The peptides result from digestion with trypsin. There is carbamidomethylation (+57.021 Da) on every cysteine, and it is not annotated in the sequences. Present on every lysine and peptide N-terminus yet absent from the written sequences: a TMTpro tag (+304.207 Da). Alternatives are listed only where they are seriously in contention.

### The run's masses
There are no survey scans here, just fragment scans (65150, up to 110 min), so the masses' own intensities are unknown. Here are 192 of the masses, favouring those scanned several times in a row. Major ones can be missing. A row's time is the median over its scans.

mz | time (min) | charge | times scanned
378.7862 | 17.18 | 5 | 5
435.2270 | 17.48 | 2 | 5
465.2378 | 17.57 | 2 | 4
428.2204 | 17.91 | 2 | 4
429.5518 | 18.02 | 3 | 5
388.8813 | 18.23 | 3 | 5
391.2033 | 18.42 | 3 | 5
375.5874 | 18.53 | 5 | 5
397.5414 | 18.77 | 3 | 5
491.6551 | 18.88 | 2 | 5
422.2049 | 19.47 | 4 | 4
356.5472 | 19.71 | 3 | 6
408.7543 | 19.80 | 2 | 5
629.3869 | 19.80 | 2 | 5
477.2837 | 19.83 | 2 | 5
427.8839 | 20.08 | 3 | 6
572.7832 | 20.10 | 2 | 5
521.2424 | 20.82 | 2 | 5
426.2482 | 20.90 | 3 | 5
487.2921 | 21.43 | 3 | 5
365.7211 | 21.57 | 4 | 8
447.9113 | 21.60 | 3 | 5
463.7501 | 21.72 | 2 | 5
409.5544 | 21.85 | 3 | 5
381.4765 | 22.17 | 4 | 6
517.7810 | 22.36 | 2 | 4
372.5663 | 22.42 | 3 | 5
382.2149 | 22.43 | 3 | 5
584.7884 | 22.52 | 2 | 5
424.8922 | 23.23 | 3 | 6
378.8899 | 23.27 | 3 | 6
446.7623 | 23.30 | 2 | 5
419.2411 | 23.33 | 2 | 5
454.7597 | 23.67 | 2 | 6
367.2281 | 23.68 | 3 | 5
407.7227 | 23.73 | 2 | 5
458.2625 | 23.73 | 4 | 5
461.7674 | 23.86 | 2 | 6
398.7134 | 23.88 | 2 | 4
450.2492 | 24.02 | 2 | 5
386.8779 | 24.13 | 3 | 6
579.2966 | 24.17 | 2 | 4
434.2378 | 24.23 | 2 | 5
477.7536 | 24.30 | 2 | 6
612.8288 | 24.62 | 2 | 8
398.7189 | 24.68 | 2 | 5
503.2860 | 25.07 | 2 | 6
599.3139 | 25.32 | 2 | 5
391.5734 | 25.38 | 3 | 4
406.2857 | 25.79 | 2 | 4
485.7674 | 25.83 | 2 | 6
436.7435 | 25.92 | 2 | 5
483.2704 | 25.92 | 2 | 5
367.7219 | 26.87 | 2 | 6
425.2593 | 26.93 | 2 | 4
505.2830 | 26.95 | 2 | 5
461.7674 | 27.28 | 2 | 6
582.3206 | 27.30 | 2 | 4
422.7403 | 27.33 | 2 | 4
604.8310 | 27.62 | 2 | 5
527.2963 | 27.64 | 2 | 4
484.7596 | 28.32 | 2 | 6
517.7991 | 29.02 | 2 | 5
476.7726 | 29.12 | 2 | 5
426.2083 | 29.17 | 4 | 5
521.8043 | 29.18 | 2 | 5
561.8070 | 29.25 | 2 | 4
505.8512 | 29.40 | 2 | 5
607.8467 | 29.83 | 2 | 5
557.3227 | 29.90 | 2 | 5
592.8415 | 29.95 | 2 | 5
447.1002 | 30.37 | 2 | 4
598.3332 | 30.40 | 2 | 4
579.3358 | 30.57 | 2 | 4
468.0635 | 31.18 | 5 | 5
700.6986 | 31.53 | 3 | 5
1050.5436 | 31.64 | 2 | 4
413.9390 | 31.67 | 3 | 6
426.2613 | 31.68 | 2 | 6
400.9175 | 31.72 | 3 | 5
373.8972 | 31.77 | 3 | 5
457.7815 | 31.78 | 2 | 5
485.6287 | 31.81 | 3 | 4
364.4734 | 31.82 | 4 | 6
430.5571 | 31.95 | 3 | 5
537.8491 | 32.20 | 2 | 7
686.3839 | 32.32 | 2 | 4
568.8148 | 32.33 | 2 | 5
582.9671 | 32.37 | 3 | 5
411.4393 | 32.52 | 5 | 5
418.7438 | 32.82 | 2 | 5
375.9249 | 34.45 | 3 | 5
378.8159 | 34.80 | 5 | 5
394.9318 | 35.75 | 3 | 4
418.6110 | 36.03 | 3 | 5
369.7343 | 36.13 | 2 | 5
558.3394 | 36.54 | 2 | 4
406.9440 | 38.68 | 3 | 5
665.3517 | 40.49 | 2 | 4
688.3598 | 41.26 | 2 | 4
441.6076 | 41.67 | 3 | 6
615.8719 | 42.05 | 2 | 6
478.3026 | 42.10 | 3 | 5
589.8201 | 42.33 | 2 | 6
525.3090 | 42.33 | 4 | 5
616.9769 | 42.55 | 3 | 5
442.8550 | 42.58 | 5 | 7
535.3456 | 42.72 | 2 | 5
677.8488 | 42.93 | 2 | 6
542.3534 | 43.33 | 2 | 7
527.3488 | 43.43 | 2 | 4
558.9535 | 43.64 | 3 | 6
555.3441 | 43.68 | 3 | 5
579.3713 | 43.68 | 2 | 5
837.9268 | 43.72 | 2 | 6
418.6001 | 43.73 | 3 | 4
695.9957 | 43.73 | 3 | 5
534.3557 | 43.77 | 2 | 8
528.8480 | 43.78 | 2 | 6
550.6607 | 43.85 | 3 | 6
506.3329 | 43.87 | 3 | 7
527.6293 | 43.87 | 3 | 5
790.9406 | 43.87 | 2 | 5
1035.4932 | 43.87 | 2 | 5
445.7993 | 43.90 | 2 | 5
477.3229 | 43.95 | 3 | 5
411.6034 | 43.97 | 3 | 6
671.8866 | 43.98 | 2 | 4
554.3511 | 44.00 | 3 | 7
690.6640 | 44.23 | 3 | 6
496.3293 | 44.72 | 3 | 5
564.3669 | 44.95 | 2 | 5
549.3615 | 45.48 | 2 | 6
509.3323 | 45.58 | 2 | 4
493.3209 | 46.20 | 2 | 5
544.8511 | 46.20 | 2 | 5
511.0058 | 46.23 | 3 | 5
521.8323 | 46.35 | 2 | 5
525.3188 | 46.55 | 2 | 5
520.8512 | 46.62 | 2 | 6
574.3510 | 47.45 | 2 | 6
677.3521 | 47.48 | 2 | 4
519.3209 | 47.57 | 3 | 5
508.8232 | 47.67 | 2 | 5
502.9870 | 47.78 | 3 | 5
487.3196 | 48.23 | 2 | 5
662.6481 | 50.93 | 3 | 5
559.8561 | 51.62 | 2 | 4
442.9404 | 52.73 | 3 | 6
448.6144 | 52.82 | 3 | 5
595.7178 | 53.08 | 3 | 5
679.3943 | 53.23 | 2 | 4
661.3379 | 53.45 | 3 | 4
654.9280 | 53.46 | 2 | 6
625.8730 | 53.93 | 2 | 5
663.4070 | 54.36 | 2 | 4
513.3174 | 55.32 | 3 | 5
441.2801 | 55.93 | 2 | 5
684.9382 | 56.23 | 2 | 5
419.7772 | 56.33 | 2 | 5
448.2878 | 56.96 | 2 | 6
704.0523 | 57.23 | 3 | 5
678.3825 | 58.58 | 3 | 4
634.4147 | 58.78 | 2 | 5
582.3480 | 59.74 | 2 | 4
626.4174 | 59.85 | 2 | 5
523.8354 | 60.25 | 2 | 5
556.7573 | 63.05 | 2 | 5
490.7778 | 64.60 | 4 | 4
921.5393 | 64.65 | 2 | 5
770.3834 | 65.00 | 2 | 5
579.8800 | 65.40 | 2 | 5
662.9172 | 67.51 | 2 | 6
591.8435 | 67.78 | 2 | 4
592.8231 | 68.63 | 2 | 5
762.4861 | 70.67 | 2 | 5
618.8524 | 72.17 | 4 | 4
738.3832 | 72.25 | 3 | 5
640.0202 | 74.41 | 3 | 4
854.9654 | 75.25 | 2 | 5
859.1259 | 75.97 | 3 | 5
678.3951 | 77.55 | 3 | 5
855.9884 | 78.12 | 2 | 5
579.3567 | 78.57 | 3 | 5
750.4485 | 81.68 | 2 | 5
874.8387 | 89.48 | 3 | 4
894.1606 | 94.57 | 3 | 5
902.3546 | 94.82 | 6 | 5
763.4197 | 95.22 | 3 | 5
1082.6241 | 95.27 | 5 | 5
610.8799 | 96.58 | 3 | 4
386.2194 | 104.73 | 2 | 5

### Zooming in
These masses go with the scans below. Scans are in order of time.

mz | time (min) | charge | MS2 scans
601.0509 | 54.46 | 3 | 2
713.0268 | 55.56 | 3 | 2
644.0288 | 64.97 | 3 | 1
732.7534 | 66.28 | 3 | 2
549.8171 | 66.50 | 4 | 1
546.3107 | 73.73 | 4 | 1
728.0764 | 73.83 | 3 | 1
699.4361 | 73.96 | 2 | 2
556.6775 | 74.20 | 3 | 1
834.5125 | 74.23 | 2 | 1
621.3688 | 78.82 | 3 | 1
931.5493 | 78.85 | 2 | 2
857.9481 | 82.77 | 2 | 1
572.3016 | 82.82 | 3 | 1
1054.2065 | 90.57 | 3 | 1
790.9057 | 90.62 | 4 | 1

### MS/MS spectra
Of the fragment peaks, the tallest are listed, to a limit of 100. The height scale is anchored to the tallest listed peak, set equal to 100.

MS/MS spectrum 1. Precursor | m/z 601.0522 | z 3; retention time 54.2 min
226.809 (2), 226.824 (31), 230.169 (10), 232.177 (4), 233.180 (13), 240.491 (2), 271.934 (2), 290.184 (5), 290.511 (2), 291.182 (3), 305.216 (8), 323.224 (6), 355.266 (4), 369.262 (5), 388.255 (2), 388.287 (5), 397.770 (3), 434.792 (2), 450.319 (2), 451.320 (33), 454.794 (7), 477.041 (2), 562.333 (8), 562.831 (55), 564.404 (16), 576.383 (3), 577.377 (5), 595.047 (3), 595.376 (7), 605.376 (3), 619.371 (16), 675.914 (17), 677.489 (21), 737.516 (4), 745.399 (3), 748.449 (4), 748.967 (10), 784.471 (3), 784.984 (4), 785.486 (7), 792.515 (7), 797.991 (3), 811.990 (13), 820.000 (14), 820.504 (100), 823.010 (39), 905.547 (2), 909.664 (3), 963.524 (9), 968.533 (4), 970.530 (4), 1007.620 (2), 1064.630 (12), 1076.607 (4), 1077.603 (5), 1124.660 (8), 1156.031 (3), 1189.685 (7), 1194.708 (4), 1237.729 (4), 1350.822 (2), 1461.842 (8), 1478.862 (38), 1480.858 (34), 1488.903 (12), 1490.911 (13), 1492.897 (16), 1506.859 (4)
Peaks accounted for: whole tag 305.216, b1(2+) 369.262, b2(2+) 397.770, y1 451.320, b3(2+) 454.794, b5(2+) 562.831, y2 564.404, precursor-H2O(3+) 595.047, precursor-NH3(3+) 595.376, b6(2+) 619.371, b7(2+) 675.914, y3 677.489, b1 737.516, y4 792.515, y7 1064.630, b5 1124.660, b6 1237.729, b7 1350.822
Best candidate: KGNTDLLK
How sure: secure

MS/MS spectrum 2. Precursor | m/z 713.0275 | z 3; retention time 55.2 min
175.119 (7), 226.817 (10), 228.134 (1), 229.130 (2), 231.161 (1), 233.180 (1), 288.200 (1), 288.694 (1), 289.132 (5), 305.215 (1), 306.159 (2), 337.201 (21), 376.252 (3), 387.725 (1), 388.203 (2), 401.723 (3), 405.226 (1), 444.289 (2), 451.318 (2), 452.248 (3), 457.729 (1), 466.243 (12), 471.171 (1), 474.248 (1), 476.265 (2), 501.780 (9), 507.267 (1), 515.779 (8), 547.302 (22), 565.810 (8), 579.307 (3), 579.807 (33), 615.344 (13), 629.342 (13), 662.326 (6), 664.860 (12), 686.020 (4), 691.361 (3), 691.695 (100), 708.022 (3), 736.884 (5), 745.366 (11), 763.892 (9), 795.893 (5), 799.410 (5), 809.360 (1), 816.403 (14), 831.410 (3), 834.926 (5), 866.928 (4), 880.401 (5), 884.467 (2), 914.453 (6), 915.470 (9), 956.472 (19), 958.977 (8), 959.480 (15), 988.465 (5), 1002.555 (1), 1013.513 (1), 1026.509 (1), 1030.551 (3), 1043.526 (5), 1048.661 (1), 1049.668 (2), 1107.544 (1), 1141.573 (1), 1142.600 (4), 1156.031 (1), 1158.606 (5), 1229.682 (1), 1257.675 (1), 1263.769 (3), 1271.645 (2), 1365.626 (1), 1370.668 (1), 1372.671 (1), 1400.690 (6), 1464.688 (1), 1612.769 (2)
Peaks accounted for: y1 175.119, b1(2+) 231.161, y2-NH3 289.132, whole tag 305.215, y2 306.159, b3(2+) 337.201, y3-NH3 388.203, b4(2+) 401.723, y3 405.226, b5-NH3(2+) 457.729, b5(2+) 466.243, PDEE internal 471.171, y4 476.265, b6-NH3(2+) 507.267, b6(2+) 515.779, y5 547.302, b7(2+) 579.807, b8(2+) 629.342, y6 662.326, b9(2+) 664.860, precursor-CH4SO(3+) 691.695, y7-CH4SO 745.366, b11(2+) 795.893, y7 809.360, y8-CH4SO 816.403, b12(2+) 831.410, b13(2+) 866.928, y8 880.401, b5-NH3 914.453, y9-CH4SO 915.470, a6 1002.555, b6-NH3 1013.513, b6 1030.551, y10-CH4SO 1043.526, b7-NH3 1141.573, y11-CH4SO 1142.600, b7 1158.606, a8 1229.682, b8 1257.675, y12-CH4SO 1271.645, y13-CH4SO 1400.690, y13 1464.688, y15-CH4SO 1612.769
Best candidate: RPDEEVQVAM[Oxidation]DAAVMR
How sure: secure

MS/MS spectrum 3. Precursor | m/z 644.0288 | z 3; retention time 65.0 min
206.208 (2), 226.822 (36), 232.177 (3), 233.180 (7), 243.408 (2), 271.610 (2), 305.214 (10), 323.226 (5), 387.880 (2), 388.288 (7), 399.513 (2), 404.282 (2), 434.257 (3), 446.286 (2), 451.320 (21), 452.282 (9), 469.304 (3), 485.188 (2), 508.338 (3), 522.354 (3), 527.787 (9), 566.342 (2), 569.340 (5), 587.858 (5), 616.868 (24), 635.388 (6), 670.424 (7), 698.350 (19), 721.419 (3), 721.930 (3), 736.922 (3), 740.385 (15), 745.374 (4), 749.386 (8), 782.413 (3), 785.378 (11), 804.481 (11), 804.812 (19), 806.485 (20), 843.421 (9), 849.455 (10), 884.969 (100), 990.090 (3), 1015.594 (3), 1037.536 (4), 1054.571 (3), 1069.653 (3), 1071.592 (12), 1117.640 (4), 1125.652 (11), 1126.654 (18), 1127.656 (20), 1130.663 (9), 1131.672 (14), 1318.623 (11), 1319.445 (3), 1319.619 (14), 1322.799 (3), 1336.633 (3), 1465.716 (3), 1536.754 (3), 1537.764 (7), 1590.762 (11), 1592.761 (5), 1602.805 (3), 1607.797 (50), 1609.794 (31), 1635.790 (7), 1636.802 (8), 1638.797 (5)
Peaks accounted for: whole tag 305.214, y1 451.320, b1 452.282, b6(2+) 527.787, y2 566.342, y8(2+) 616.868, b3 698.350, b10(2+) 740.385, b4 785.378, y6-NH3 1015.594, b6-NH3 1037.536, b6 1054.571
Best candidate: FMDSIRPVNDK
How sure: secure

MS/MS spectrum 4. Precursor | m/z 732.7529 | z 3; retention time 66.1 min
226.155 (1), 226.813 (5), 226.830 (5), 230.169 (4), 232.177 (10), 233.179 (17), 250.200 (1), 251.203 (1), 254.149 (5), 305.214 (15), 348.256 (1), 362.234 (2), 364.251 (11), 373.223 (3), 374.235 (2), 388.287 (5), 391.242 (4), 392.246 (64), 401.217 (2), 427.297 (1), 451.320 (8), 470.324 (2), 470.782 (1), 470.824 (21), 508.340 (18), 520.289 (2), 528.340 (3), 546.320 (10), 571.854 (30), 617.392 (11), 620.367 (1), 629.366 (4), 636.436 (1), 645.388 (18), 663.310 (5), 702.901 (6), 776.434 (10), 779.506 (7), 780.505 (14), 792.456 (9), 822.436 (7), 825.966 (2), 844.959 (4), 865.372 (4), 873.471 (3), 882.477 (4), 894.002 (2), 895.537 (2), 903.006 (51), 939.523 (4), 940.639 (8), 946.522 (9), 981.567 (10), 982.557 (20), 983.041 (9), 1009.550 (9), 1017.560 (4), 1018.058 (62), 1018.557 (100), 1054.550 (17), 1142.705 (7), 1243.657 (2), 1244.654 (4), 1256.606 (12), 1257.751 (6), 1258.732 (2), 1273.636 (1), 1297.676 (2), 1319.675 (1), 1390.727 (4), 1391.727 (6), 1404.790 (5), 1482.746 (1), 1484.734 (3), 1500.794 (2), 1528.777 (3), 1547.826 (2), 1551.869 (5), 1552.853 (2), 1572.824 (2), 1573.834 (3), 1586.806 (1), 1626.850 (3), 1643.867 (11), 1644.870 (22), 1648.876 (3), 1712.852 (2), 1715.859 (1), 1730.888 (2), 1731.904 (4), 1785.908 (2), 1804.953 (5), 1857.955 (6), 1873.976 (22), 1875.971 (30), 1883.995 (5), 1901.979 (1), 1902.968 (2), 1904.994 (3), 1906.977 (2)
Peaks accounted for: PGV internal 254.149, whole tag 305.214, a1 364.251, b1 392.246, PGVF internal 401.217, y1 451.320, y3(2+) 470.824, y2 508.340, y4(2+) 528.340, b3 546.320, y5(2+) 571.854, a4 617.392, y6-H2O(2+) 620.367, y6(2+) 629.366, b4 645.388, PGVFFD internal 663.310, y7(2+) 702.901, y8(2+) 776.434, b5 792.456, y9(2+) 825.966, b10(2+) 844.959, b11(2+) 873.471, y11-H2O(2+) 894.002, y11(2+) 903.006, b6 939.523, y3 940.639, b7 1054.550, y5 1142.705, b9 1256.606, y7 1404.790, y8 1551.869
Best candidate: SPGVFFDSDKGK
How sure: secure

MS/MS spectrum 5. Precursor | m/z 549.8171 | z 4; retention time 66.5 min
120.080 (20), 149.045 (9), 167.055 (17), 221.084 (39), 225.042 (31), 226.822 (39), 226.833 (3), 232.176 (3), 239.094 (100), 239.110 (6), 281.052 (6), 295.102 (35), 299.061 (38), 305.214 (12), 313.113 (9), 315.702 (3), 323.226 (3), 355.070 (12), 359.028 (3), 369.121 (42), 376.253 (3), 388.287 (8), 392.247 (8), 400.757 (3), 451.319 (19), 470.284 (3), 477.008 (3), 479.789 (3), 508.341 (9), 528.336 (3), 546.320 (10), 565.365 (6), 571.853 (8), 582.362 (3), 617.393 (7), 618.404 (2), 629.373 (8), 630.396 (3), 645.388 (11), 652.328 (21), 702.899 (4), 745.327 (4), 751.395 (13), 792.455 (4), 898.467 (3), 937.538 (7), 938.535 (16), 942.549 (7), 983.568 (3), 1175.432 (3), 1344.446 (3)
The same neutral mass as scan 4, in a different charge state and at about the same time. The peaks in common include that scan's b4, b5, y1, y2, y4(2+), y5(2+), y6(2+) and y7(2+).
Peaks accounted for: Imm-F 120.080, whole tag 305.214, b1 392.247, y1 451.319, y2 508.341, y4(2+) 528.336, b3 546.320, y5(2+) 571.853, a4 617.393, y6(2+) 629.373, b4 645.388, y7(2+) 702.899, b5 792.455
Best candidate: SPGVFFDSDKGK
How sure: secure

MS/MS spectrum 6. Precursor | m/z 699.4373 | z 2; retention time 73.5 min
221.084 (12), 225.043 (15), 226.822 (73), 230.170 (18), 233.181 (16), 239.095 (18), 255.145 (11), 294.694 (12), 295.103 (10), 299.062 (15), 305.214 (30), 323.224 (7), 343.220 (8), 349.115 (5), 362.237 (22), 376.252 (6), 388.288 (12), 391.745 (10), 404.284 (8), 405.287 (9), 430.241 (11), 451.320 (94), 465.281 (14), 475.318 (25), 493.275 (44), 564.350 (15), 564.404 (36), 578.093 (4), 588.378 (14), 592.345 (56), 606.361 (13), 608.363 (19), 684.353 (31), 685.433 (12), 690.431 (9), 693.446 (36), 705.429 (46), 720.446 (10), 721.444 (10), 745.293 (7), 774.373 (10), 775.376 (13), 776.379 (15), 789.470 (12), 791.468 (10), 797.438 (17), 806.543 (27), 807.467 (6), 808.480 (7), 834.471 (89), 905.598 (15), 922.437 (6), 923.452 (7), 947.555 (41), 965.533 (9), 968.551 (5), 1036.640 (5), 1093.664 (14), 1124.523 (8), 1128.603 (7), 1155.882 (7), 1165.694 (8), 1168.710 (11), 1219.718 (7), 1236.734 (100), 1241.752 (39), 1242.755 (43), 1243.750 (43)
Peaks accounted for: whole tag 305.214, b1 362.237, y1 451.320, a2 465.281, b2 493.275, a3 564.350, y2 564.404, b3 592.345, precursor-H2O(2+) 690.431, y3 693.446, b4 705.429, b5 834.471, y5 905.598, b6 947.555, y6 1036.640
Best candidate: GMVLEIK
How sure: secure

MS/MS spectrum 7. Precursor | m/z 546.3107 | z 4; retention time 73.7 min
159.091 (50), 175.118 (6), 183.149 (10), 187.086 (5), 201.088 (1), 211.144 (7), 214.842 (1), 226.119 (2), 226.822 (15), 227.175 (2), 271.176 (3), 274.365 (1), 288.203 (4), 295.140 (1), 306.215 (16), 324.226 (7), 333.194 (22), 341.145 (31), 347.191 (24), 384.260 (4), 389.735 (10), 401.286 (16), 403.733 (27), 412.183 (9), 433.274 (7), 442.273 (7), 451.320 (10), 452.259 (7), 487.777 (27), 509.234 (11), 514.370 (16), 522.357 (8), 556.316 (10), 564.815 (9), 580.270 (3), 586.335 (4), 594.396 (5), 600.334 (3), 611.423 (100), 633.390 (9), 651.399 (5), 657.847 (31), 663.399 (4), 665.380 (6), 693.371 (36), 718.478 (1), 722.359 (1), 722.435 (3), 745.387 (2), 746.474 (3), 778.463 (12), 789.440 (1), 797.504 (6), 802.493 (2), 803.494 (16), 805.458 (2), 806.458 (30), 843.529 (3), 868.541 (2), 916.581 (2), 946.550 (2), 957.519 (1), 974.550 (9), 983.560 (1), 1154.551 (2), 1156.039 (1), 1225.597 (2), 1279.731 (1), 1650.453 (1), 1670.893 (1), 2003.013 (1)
Peaks accounted for: Imm-W 159.091, y1 175.118, LP-CO internal 183.149, LP internal 211.144, APG internal 226.119, IL internal 227.175, y2-NH3 271.176, y2 288.203, y5(2+) 306.215, PIL internal 324.226, PGAD internal 341.145, b3(2+) 347.191, y3-NH3 384.260, y3 401.286, b4(2+) 403.733, PGADA internal 412.183, b1 442.273, b5(2+) 452.259, b6(2+) 487.777, PAPGAD internal 509.234, y4 514.370, b2 556.316, b8(2+) 564.815, y5-NH3 594.396, b9(2+) 600.334, y5 611.423, b10(2+) 657.847, a3 665.380, b3 693.371, a4 778.463, y6 797.504, b4 806.458, y7 868.541, a6 946.550, b6-NH3 957.519, b6 974.550, y8 983.560
Best candidate: HNHLPAPGADAWPILIR
How sure: secure
Likely interfering peptide: GLTGLGLAEAK/3 at m/z 546.67, with y1 451.320, y2 522.357, b4 633.390, y3 651.399, y4 722.435, b5 746.474, b6 803.494, b7 916.581

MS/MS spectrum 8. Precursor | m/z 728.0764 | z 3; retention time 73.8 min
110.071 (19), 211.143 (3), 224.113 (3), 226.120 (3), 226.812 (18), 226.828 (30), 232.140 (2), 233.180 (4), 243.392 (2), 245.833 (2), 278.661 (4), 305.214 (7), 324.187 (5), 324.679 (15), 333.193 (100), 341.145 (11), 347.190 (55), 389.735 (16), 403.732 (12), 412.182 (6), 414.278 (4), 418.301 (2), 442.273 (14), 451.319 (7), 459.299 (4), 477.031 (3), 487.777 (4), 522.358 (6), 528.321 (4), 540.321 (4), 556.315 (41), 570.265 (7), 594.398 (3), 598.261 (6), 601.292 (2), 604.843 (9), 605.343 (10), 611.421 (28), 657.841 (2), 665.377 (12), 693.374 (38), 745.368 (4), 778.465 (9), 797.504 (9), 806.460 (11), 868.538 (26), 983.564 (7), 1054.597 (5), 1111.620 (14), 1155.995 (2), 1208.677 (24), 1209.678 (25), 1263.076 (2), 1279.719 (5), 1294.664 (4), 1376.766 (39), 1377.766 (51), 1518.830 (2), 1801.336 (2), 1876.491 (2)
Same neutral mass as scan 7, in a different charge state and at about the same time. The peaks in common include scan 7's b4, b4(2+), b6(2+), b10(2+), y5, y6, y7 and y8.
Peaks accounted for: Imm-H 110.071, LP internal 211.143, APG internal 226.120, b2(2+) 278.661, whole tag 305.214, PGAD internal 341.145, b3(2+) 347.190, b4(2+) 403.732, PGADA internal 412.182, a1 414.278, b1 442.273, b6(2+) 487.777, a2 528.321, b2 556.315, y5-NH3 594.398, PGADAW internal 598.261, y11(2+) 604.843, y11(2+) M+1 605.343, y5 611.421, b10(2+) 657.841, a3 665.377, b3 693.374, a4 778.465, y6 797.504, b4 806.460, y7 868.538, y8 983.564, y9 1054.597, y10 1111.620, y11 1208.677, y11 M+1 1209.678, y12 1279.719, y13 1376.766, y13 M+1 1377.766
Best candidate: HNHLPAPGADAWPILIR
How sure: secure

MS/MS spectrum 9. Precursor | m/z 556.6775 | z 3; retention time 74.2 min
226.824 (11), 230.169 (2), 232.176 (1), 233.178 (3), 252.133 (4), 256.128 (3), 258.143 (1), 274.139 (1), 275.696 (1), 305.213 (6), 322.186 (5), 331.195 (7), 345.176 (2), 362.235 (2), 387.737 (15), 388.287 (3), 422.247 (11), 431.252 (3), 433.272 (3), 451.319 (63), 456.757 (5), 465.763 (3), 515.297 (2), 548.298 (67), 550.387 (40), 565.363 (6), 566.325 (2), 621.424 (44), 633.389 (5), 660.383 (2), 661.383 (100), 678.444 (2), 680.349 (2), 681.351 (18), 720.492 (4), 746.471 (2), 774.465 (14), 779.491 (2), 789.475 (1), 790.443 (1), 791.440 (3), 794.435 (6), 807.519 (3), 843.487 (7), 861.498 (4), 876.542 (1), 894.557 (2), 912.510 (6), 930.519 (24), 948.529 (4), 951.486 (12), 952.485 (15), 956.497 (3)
Peaks accounted for: SSV-H2O internal 256.128, SVA internal 258.143, SSV internal 274.139, y2(2+) 275.696, whole tag 305.213, SSVA internal 345.176, b1 362.235, b2 433.272, y1 451.319, b3 548.298, y2 550.387, y3 621.424, a4 633.389, b4 661.383, y4 720.492, a5 746.471, b5 774.465, y5 807.519, b6-H2O 843.487, b6 861.498, y6-H2O 876.542, y6 894.557, b7-H2O 930.519, b7 948.529
Best candidate: GADILSSVAVK
How sure: secure

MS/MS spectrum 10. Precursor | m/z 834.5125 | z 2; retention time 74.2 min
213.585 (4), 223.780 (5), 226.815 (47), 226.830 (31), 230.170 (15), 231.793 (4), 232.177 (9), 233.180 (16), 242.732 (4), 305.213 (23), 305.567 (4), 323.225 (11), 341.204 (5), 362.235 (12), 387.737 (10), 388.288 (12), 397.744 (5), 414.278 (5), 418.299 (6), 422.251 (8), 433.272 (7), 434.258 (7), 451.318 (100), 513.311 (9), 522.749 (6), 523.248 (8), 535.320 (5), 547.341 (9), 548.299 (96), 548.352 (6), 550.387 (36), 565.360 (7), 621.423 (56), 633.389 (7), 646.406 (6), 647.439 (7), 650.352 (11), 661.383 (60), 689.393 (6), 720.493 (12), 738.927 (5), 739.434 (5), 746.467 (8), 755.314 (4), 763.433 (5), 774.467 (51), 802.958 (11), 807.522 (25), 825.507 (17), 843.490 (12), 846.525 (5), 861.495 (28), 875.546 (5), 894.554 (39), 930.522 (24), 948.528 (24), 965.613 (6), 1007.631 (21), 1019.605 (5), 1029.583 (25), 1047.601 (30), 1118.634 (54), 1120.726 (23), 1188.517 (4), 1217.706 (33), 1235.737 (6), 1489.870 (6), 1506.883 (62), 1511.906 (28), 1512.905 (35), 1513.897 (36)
Same neutral mass as scan 9, at another charge and at about the same time. Recurring here: that scan's b6, b7, y1, y2, y3, y4, y5 and y6.
Peaks accounted for: whole tag 305.213, b1 362.235, b2 433.272, y1 451.318, b3 548.299, y2 550.387, y3 621.423, a4 633.389, b4 661.383, y4 720.493, a5 746.467, b5 774.467, y5 807.522, precursor-H2O(2+) 825.507, b6-H2O 843.490, b6 861.495, y6 894.554, b7-H2O 930.522, b7 948.528, y7 1007.631, a8 1019.605, b8-H2O 1029.583, b8 1047.601, b9 1118.634, y8 1120.726, b10 1217.706, y9 1235.737
Best candidate: GADILSSVAVK
How sure: secure

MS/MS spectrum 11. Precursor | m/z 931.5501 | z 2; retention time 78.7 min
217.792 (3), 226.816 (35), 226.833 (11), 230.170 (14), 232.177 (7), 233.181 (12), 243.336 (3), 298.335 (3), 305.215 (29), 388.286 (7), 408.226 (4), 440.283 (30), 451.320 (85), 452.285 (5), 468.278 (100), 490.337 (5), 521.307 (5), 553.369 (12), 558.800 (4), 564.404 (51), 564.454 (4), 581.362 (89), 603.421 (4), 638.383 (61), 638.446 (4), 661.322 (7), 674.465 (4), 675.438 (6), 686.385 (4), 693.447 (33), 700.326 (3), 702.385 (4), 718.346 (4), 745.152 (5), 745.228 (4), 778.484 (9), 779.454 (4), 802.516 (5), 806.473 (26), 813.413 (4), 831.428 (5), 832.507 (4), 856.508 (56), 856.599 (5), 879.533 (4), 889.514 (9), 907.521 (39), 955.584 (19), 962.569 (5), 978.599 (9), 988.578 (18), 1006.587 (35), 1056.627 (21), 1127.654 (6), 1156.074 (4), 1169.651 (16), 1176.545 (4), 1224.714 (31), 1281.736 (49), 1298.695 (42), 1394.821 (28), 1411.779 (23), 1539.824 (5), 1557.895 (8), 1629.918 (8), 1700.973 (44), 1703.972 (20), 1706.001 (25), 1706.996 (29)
Peaks accounted for: whole tag 305.215, a1 440.283, y1 451.320, b1 468.278, a2 553.369, y2 564.404, b2 581.362, b3 638.383, PATVYE internal 661.322, y3-H2O 675.438, y3 693.447, b5 806.473, y4 856.508, b6-H2O 889.514, b6 907.521, y5 955.584, a7 978.599, b7-H2O 988.578, b7 1006.587, y6 1056.627, y7 1127.654, b8 1169.651, y8 1224.714, y9 1281.736, b9 1298.695, y10 1394.821, b10 1411.779
Best candidate: YLGPATVYEIK
How sure: secure

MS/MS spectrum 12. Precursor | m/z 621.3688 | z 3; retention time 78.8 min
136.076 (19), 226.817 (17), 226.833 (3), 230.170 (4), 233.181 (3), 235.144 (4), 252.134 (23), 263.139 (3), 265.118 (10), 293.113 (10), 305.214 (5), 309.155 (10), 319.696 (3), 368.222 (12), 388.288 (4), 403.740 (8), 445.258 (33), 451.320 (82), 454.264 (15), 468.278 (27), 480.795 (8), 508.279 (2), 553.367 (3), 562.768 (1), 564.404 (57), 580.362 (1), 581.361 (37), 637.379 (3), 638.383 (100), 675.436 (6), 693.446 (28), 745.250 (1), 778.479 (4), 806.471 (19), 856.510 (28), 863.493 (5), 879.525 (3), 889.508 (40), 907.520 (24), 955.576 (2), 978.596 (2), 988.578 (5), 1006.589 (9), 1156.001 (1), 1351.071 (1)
The same neutral mass as scan 11, at another charge and at about the same time. Recurring here: that scan's b5, b6, b7, y1, y2, y3, y4 and y5.
Peaks accounted for: Imm-Y 136.076, VY-CO internal 235.144, VY internal 263.139, YE-CO internal 265.118, YE internal 293.113, whole tag 305.214, y1 451.320, b1 468.278, a2 553.367, y2 564.404, b2 581.361, b3 638.383, y3-H2O 675.436, y3 693.446, a5 778.479, b5 806.471, y4 856.510, a6 879.525, b6-H2O 889.508, b6 907.520, y5 955.576, a7 978.596, b7-H2O 988.578, b7 1006.589
Best candidate: YLGPATVYEIK
How sure: secure

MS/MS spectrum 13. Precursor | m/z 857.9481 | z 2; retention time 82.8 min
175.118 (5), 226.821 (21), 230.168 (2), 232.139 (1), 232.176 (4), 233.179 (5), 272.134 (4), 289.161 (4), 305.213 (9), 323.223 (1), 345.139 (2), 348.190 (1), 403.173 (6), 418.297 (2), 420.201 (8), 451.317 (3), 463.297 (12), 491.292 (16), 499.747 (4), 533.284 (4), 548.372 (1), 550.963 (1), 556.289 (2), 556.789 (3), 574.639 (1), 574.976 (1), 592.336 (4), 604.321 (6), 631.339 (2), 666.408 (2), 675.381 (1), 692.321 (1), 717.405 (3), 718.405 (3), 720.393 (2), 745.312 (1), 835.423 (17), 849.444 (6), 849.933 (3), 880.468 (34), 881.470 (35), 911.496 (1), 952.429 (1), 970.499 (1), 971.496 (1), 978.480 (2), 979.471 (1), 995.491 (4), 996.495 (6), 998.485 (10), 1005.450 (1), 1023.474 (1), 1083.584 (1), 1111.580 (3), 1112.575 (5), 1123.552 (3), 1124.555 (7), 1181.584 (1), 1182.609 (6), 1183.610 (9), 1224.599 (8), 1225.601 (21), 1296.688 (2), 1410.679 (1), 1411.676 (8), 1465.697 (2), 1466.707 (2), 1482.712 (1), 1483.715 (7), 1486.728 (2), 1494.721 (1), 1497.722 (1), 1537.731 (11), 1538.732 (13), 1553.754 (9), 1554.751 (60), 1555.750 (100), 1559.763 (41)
Peaks accounted for: y1 175.118, y2 232.139, y3-NH3 272.134, y3 289.161, whole tag 305.213, TQD internal 345.139, YIA internal 348.190, y4-NH3 403.173, y4 420.201, a1 463.297, b1 491.292, y5 533.284, b2 592.336, y6 604.321, y7 717.405, b3 720.393, b4 835.423, y8 880.468, y8 M+1 881.470, y9 995.491, b5 998.485, y10 1123.552, b7 1182.609, y11 1224.599
Best candidate: WTQDYIAIMGGR
How sure: secure

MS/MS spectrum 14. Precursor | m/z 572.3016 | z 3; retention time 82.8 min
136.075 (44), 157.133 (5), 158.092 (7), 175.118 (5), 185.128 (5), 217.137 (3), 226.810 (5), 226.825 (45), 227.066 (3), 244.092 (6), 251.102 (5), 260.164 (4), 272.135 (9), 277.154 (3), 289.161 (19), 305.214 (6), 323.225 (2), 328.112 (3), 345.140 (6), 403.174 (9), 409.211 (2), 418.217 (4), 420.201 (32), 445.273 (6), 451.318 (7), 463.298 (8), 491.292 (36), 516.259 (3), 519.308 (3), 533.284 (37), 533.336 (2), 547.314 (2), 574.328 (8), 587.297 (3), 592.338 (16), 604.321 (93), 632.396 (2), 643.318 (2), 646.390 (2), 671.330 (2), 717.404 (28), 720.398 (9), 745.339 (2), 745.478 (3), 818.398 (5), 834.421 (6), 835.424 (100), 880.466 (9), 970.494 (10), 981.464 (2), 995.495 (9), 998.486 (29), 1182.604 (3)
The same neutral mass as scan 13, in a different charge state and at about the same time. Shared peaks include scan 13's y1, y3, y4, y5, y6, y7, y8 and y9.
Peaks accounted for: Imm-Y 136.075, IA-CO internal 157.133, y1-NH3 158.092, y1 175.118, IA internal 185.128, QD internal 244.092, y3-NH3 272.135, YI internal 277.154, y3 289.161, whole tag 305.214, TQD internal 345.140, y4-NH3 403.174, y4 420.201, a1 463.298, b1 491.292, y5-NH3 516.259, y5 533.284, b2-H2O 574.328, y6-NH3 587.297, b2 592.338, y6 604.321, y7 717.404, b3 720.398, b4-NH3 818.398, b4 835.424, y8 880.466, a5 970.494, b5-NH3 981.464, y9 995.495, b5 998.486, b7 1182.604
Best candidate: WTQDYIAIMGGR
How sure: secure

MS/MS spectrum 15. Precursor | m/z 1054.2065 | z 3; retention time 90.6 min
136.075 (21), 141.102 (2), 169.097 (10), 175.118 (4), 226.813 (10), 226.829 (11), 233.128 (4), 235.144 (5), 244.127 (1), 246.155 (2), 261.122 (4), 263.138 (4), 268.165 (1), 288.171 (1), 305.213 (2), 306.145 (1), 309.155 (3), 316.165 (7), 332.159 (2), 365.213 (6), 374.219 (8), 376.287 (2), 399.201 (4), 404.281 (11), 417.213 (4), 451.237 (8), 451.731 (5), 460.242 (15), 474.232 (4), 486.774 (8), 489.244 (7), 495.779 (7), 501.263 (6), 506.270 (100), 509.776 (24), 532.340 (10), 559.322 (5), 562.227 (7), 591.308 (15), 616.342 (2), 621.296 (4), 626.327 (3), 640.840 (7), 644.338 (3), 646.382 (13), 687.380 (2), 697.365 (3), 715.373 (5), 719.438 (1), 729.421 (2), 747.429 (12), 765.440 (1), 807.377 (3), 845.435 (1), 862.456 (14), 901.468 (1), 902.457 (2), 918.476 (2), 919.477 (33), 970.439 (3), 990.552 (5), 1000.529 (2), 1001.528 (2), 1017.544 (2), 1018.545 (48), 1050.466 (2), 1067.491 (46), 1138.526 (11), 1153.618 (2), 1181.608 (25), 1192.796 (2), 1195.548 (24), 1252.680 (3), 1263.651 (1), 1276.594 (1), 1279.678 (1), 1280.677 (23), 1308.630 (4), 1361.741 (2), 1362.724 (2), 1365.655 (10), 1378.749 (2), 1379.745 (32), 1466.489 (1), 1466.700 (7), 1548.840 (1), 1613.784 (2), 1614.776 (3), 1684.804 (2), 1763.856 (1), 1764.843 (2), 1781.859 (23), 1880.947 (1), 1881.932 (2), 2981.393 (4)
Peaks accounted for: Imm-Y 136.075, PA-CO internal 141.102, PA internal 169.097, y1 175.118, PY-CO internal 233.128, VY-CO internal 235.144, y2 246.155, PY internal 261.122, VY internal 263.138, VPA internal 268.165, whole tag 305.213, FTG internal 306.145, PAF internal 316.165, APY internal 332.159, a1 376.287, b1 404.281, PAFT internal 417.213, PAFTG internal 474.232, y4-NH3 489.244, y4 506.270, b2 532.340, PYWD internal 562.227, y5 621.296, b3 646.382, a4 719.438, b4-H2O 729.421, b4 747.429, y6 807.377, b5-NH3 845.435, b5 862.456, b6-H2O 901.468, b6-NH3 902.457, b6 919.477, y7 970.439, a7 990.552, b7-H2O 1000.529, b7-NH3 1001.528, b7 1018.545, y8-NH3 1050.466, y8 1067.491, y9 1138.526, a8 1153.618, b8 1181.608, y10 1195.548, a9 1252.680, b9-NH3 1263.651, b9 1280.677, y11 1308.630, b10-H2O 1361.741, b10-NH3 1362.724, y12 1365.655, b10 1379.745, y13 1466.700, y15 1684.804, y16-H2O 1763.856, y16-NH3 1764.843, y16 1781.859
Best candidate: VQNTN[Deamidated]GVYVVPAFTGLGAPYWDPYAR
How sure: secure

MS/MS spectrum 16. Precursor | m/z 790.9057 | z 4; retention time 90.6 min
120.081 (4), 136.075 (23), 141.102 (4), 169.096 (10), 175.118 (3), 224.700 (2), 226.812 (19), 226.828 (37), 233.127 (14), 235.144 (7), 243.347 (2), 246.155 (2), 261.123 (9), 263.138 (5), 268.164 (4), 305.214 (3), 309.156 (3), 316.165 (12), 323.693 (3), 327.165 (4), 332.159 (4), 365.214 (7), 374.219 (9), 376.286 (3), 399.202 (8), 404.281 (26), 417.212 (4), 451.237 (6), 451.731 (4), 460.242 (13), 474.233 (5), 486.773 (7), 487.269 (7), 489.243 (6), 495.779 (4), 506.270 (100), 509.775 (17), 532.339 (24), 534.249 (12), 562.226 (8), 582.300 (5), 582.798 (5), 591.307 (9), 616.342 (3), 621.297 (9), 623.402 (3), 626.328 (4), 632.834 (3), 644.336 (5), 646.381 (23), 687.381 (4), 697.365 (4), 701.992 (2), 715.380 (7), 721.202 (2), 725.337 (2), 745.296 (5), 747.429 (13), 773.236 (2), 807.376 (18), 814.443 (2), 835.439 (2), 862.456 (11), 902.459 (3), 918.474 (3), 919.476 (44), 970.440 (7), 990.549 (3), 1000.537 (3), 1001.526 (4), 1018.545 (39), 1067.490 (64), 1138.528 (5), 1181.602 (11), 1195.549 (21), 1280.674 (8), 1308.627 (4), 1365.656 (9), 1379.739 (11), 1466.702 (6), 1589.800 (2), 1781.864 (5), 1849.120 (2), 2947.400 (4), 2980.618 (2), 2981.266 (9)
The same neutral mass as scan 15, at another charge and at about the same time. Recurring here: scan 15's y7, y8, y9, y10, y11, y12, y13 and y16.
Peaks accounted for: Imm-F 120.081, Imm-Y 136.075, PA-CO internal 141.102, PA internal 169.096, y1 175.118, PY-CO internal 233.127, VY-CO internal 235.144, y2 246.155, PY internal 261.123, VY internal 263.138, VPA internal 268.164, whole tag 305.214, PAF internal 316.165, APY internal 332.159, a1 376.286, b1 404.281, PAFT internal 417.212, PAFTG internal 474.233, y4-NH3 489.243, y4 506.270, b2 532.339, y8(2+) 534.249, PYWD internal 562.226, y5 621.297, b3 646.381, y13-NH3(2+) 725.337, b4 747.429, y6 807.376, b5 862.456, b6-NH3 902.459, b6 919.476, y7 970.440, a7 990.549, b7-H2O 1000.537, b7-NH3 1001.526, b7 1018.545, y8 1067.490, y9 1138.528, b8 1181.602, y10 1195.549, b9 1280.674, y11 1308.627, y12 1365.656, b10 1379.739, y13 1466.702, y16 1781.864
Best candidate: VQNTN[Deamidated]GVYVVPAFTGLGAPYWDPYAR
How sure: secure

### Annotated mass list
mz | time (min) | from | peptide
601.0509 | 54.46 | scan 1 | KGNTDLLK
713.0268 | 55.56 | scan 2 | RPDEEVQVAM[Oxidation]DAAVMR
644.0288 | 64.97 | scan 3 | FMDSIRPVNDK
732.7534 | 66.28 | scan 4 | SPGVFFDSDKGK
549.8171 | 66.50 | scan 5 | SPGVFFDSDKGK
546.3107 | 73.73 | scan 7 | HNHLPAPGADAWPILIR
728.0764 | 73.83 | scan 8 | HNHLPAPGADAWPILIR
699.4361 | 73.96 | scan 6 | GMVLEIK
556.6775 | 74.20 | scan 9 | GADILSSVAVK
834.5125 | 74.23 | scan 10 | GADILSSVAVK
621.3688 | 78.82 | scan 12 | YLGPATVYEIK
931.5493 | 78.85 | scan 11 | YLGPATVYEIK
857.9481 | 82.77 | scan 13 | WTQDYIAIMGGR
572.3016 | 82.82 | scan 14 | WTQDYIAIMGGR
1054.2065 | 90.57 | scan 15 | VQNTN[Deamidated]GVYVVPAFTGLGAPYWDPYAR
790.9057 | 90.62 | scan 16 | VQNTN[Deamidated]GVYVVPAFTGLGAPYWDPYAR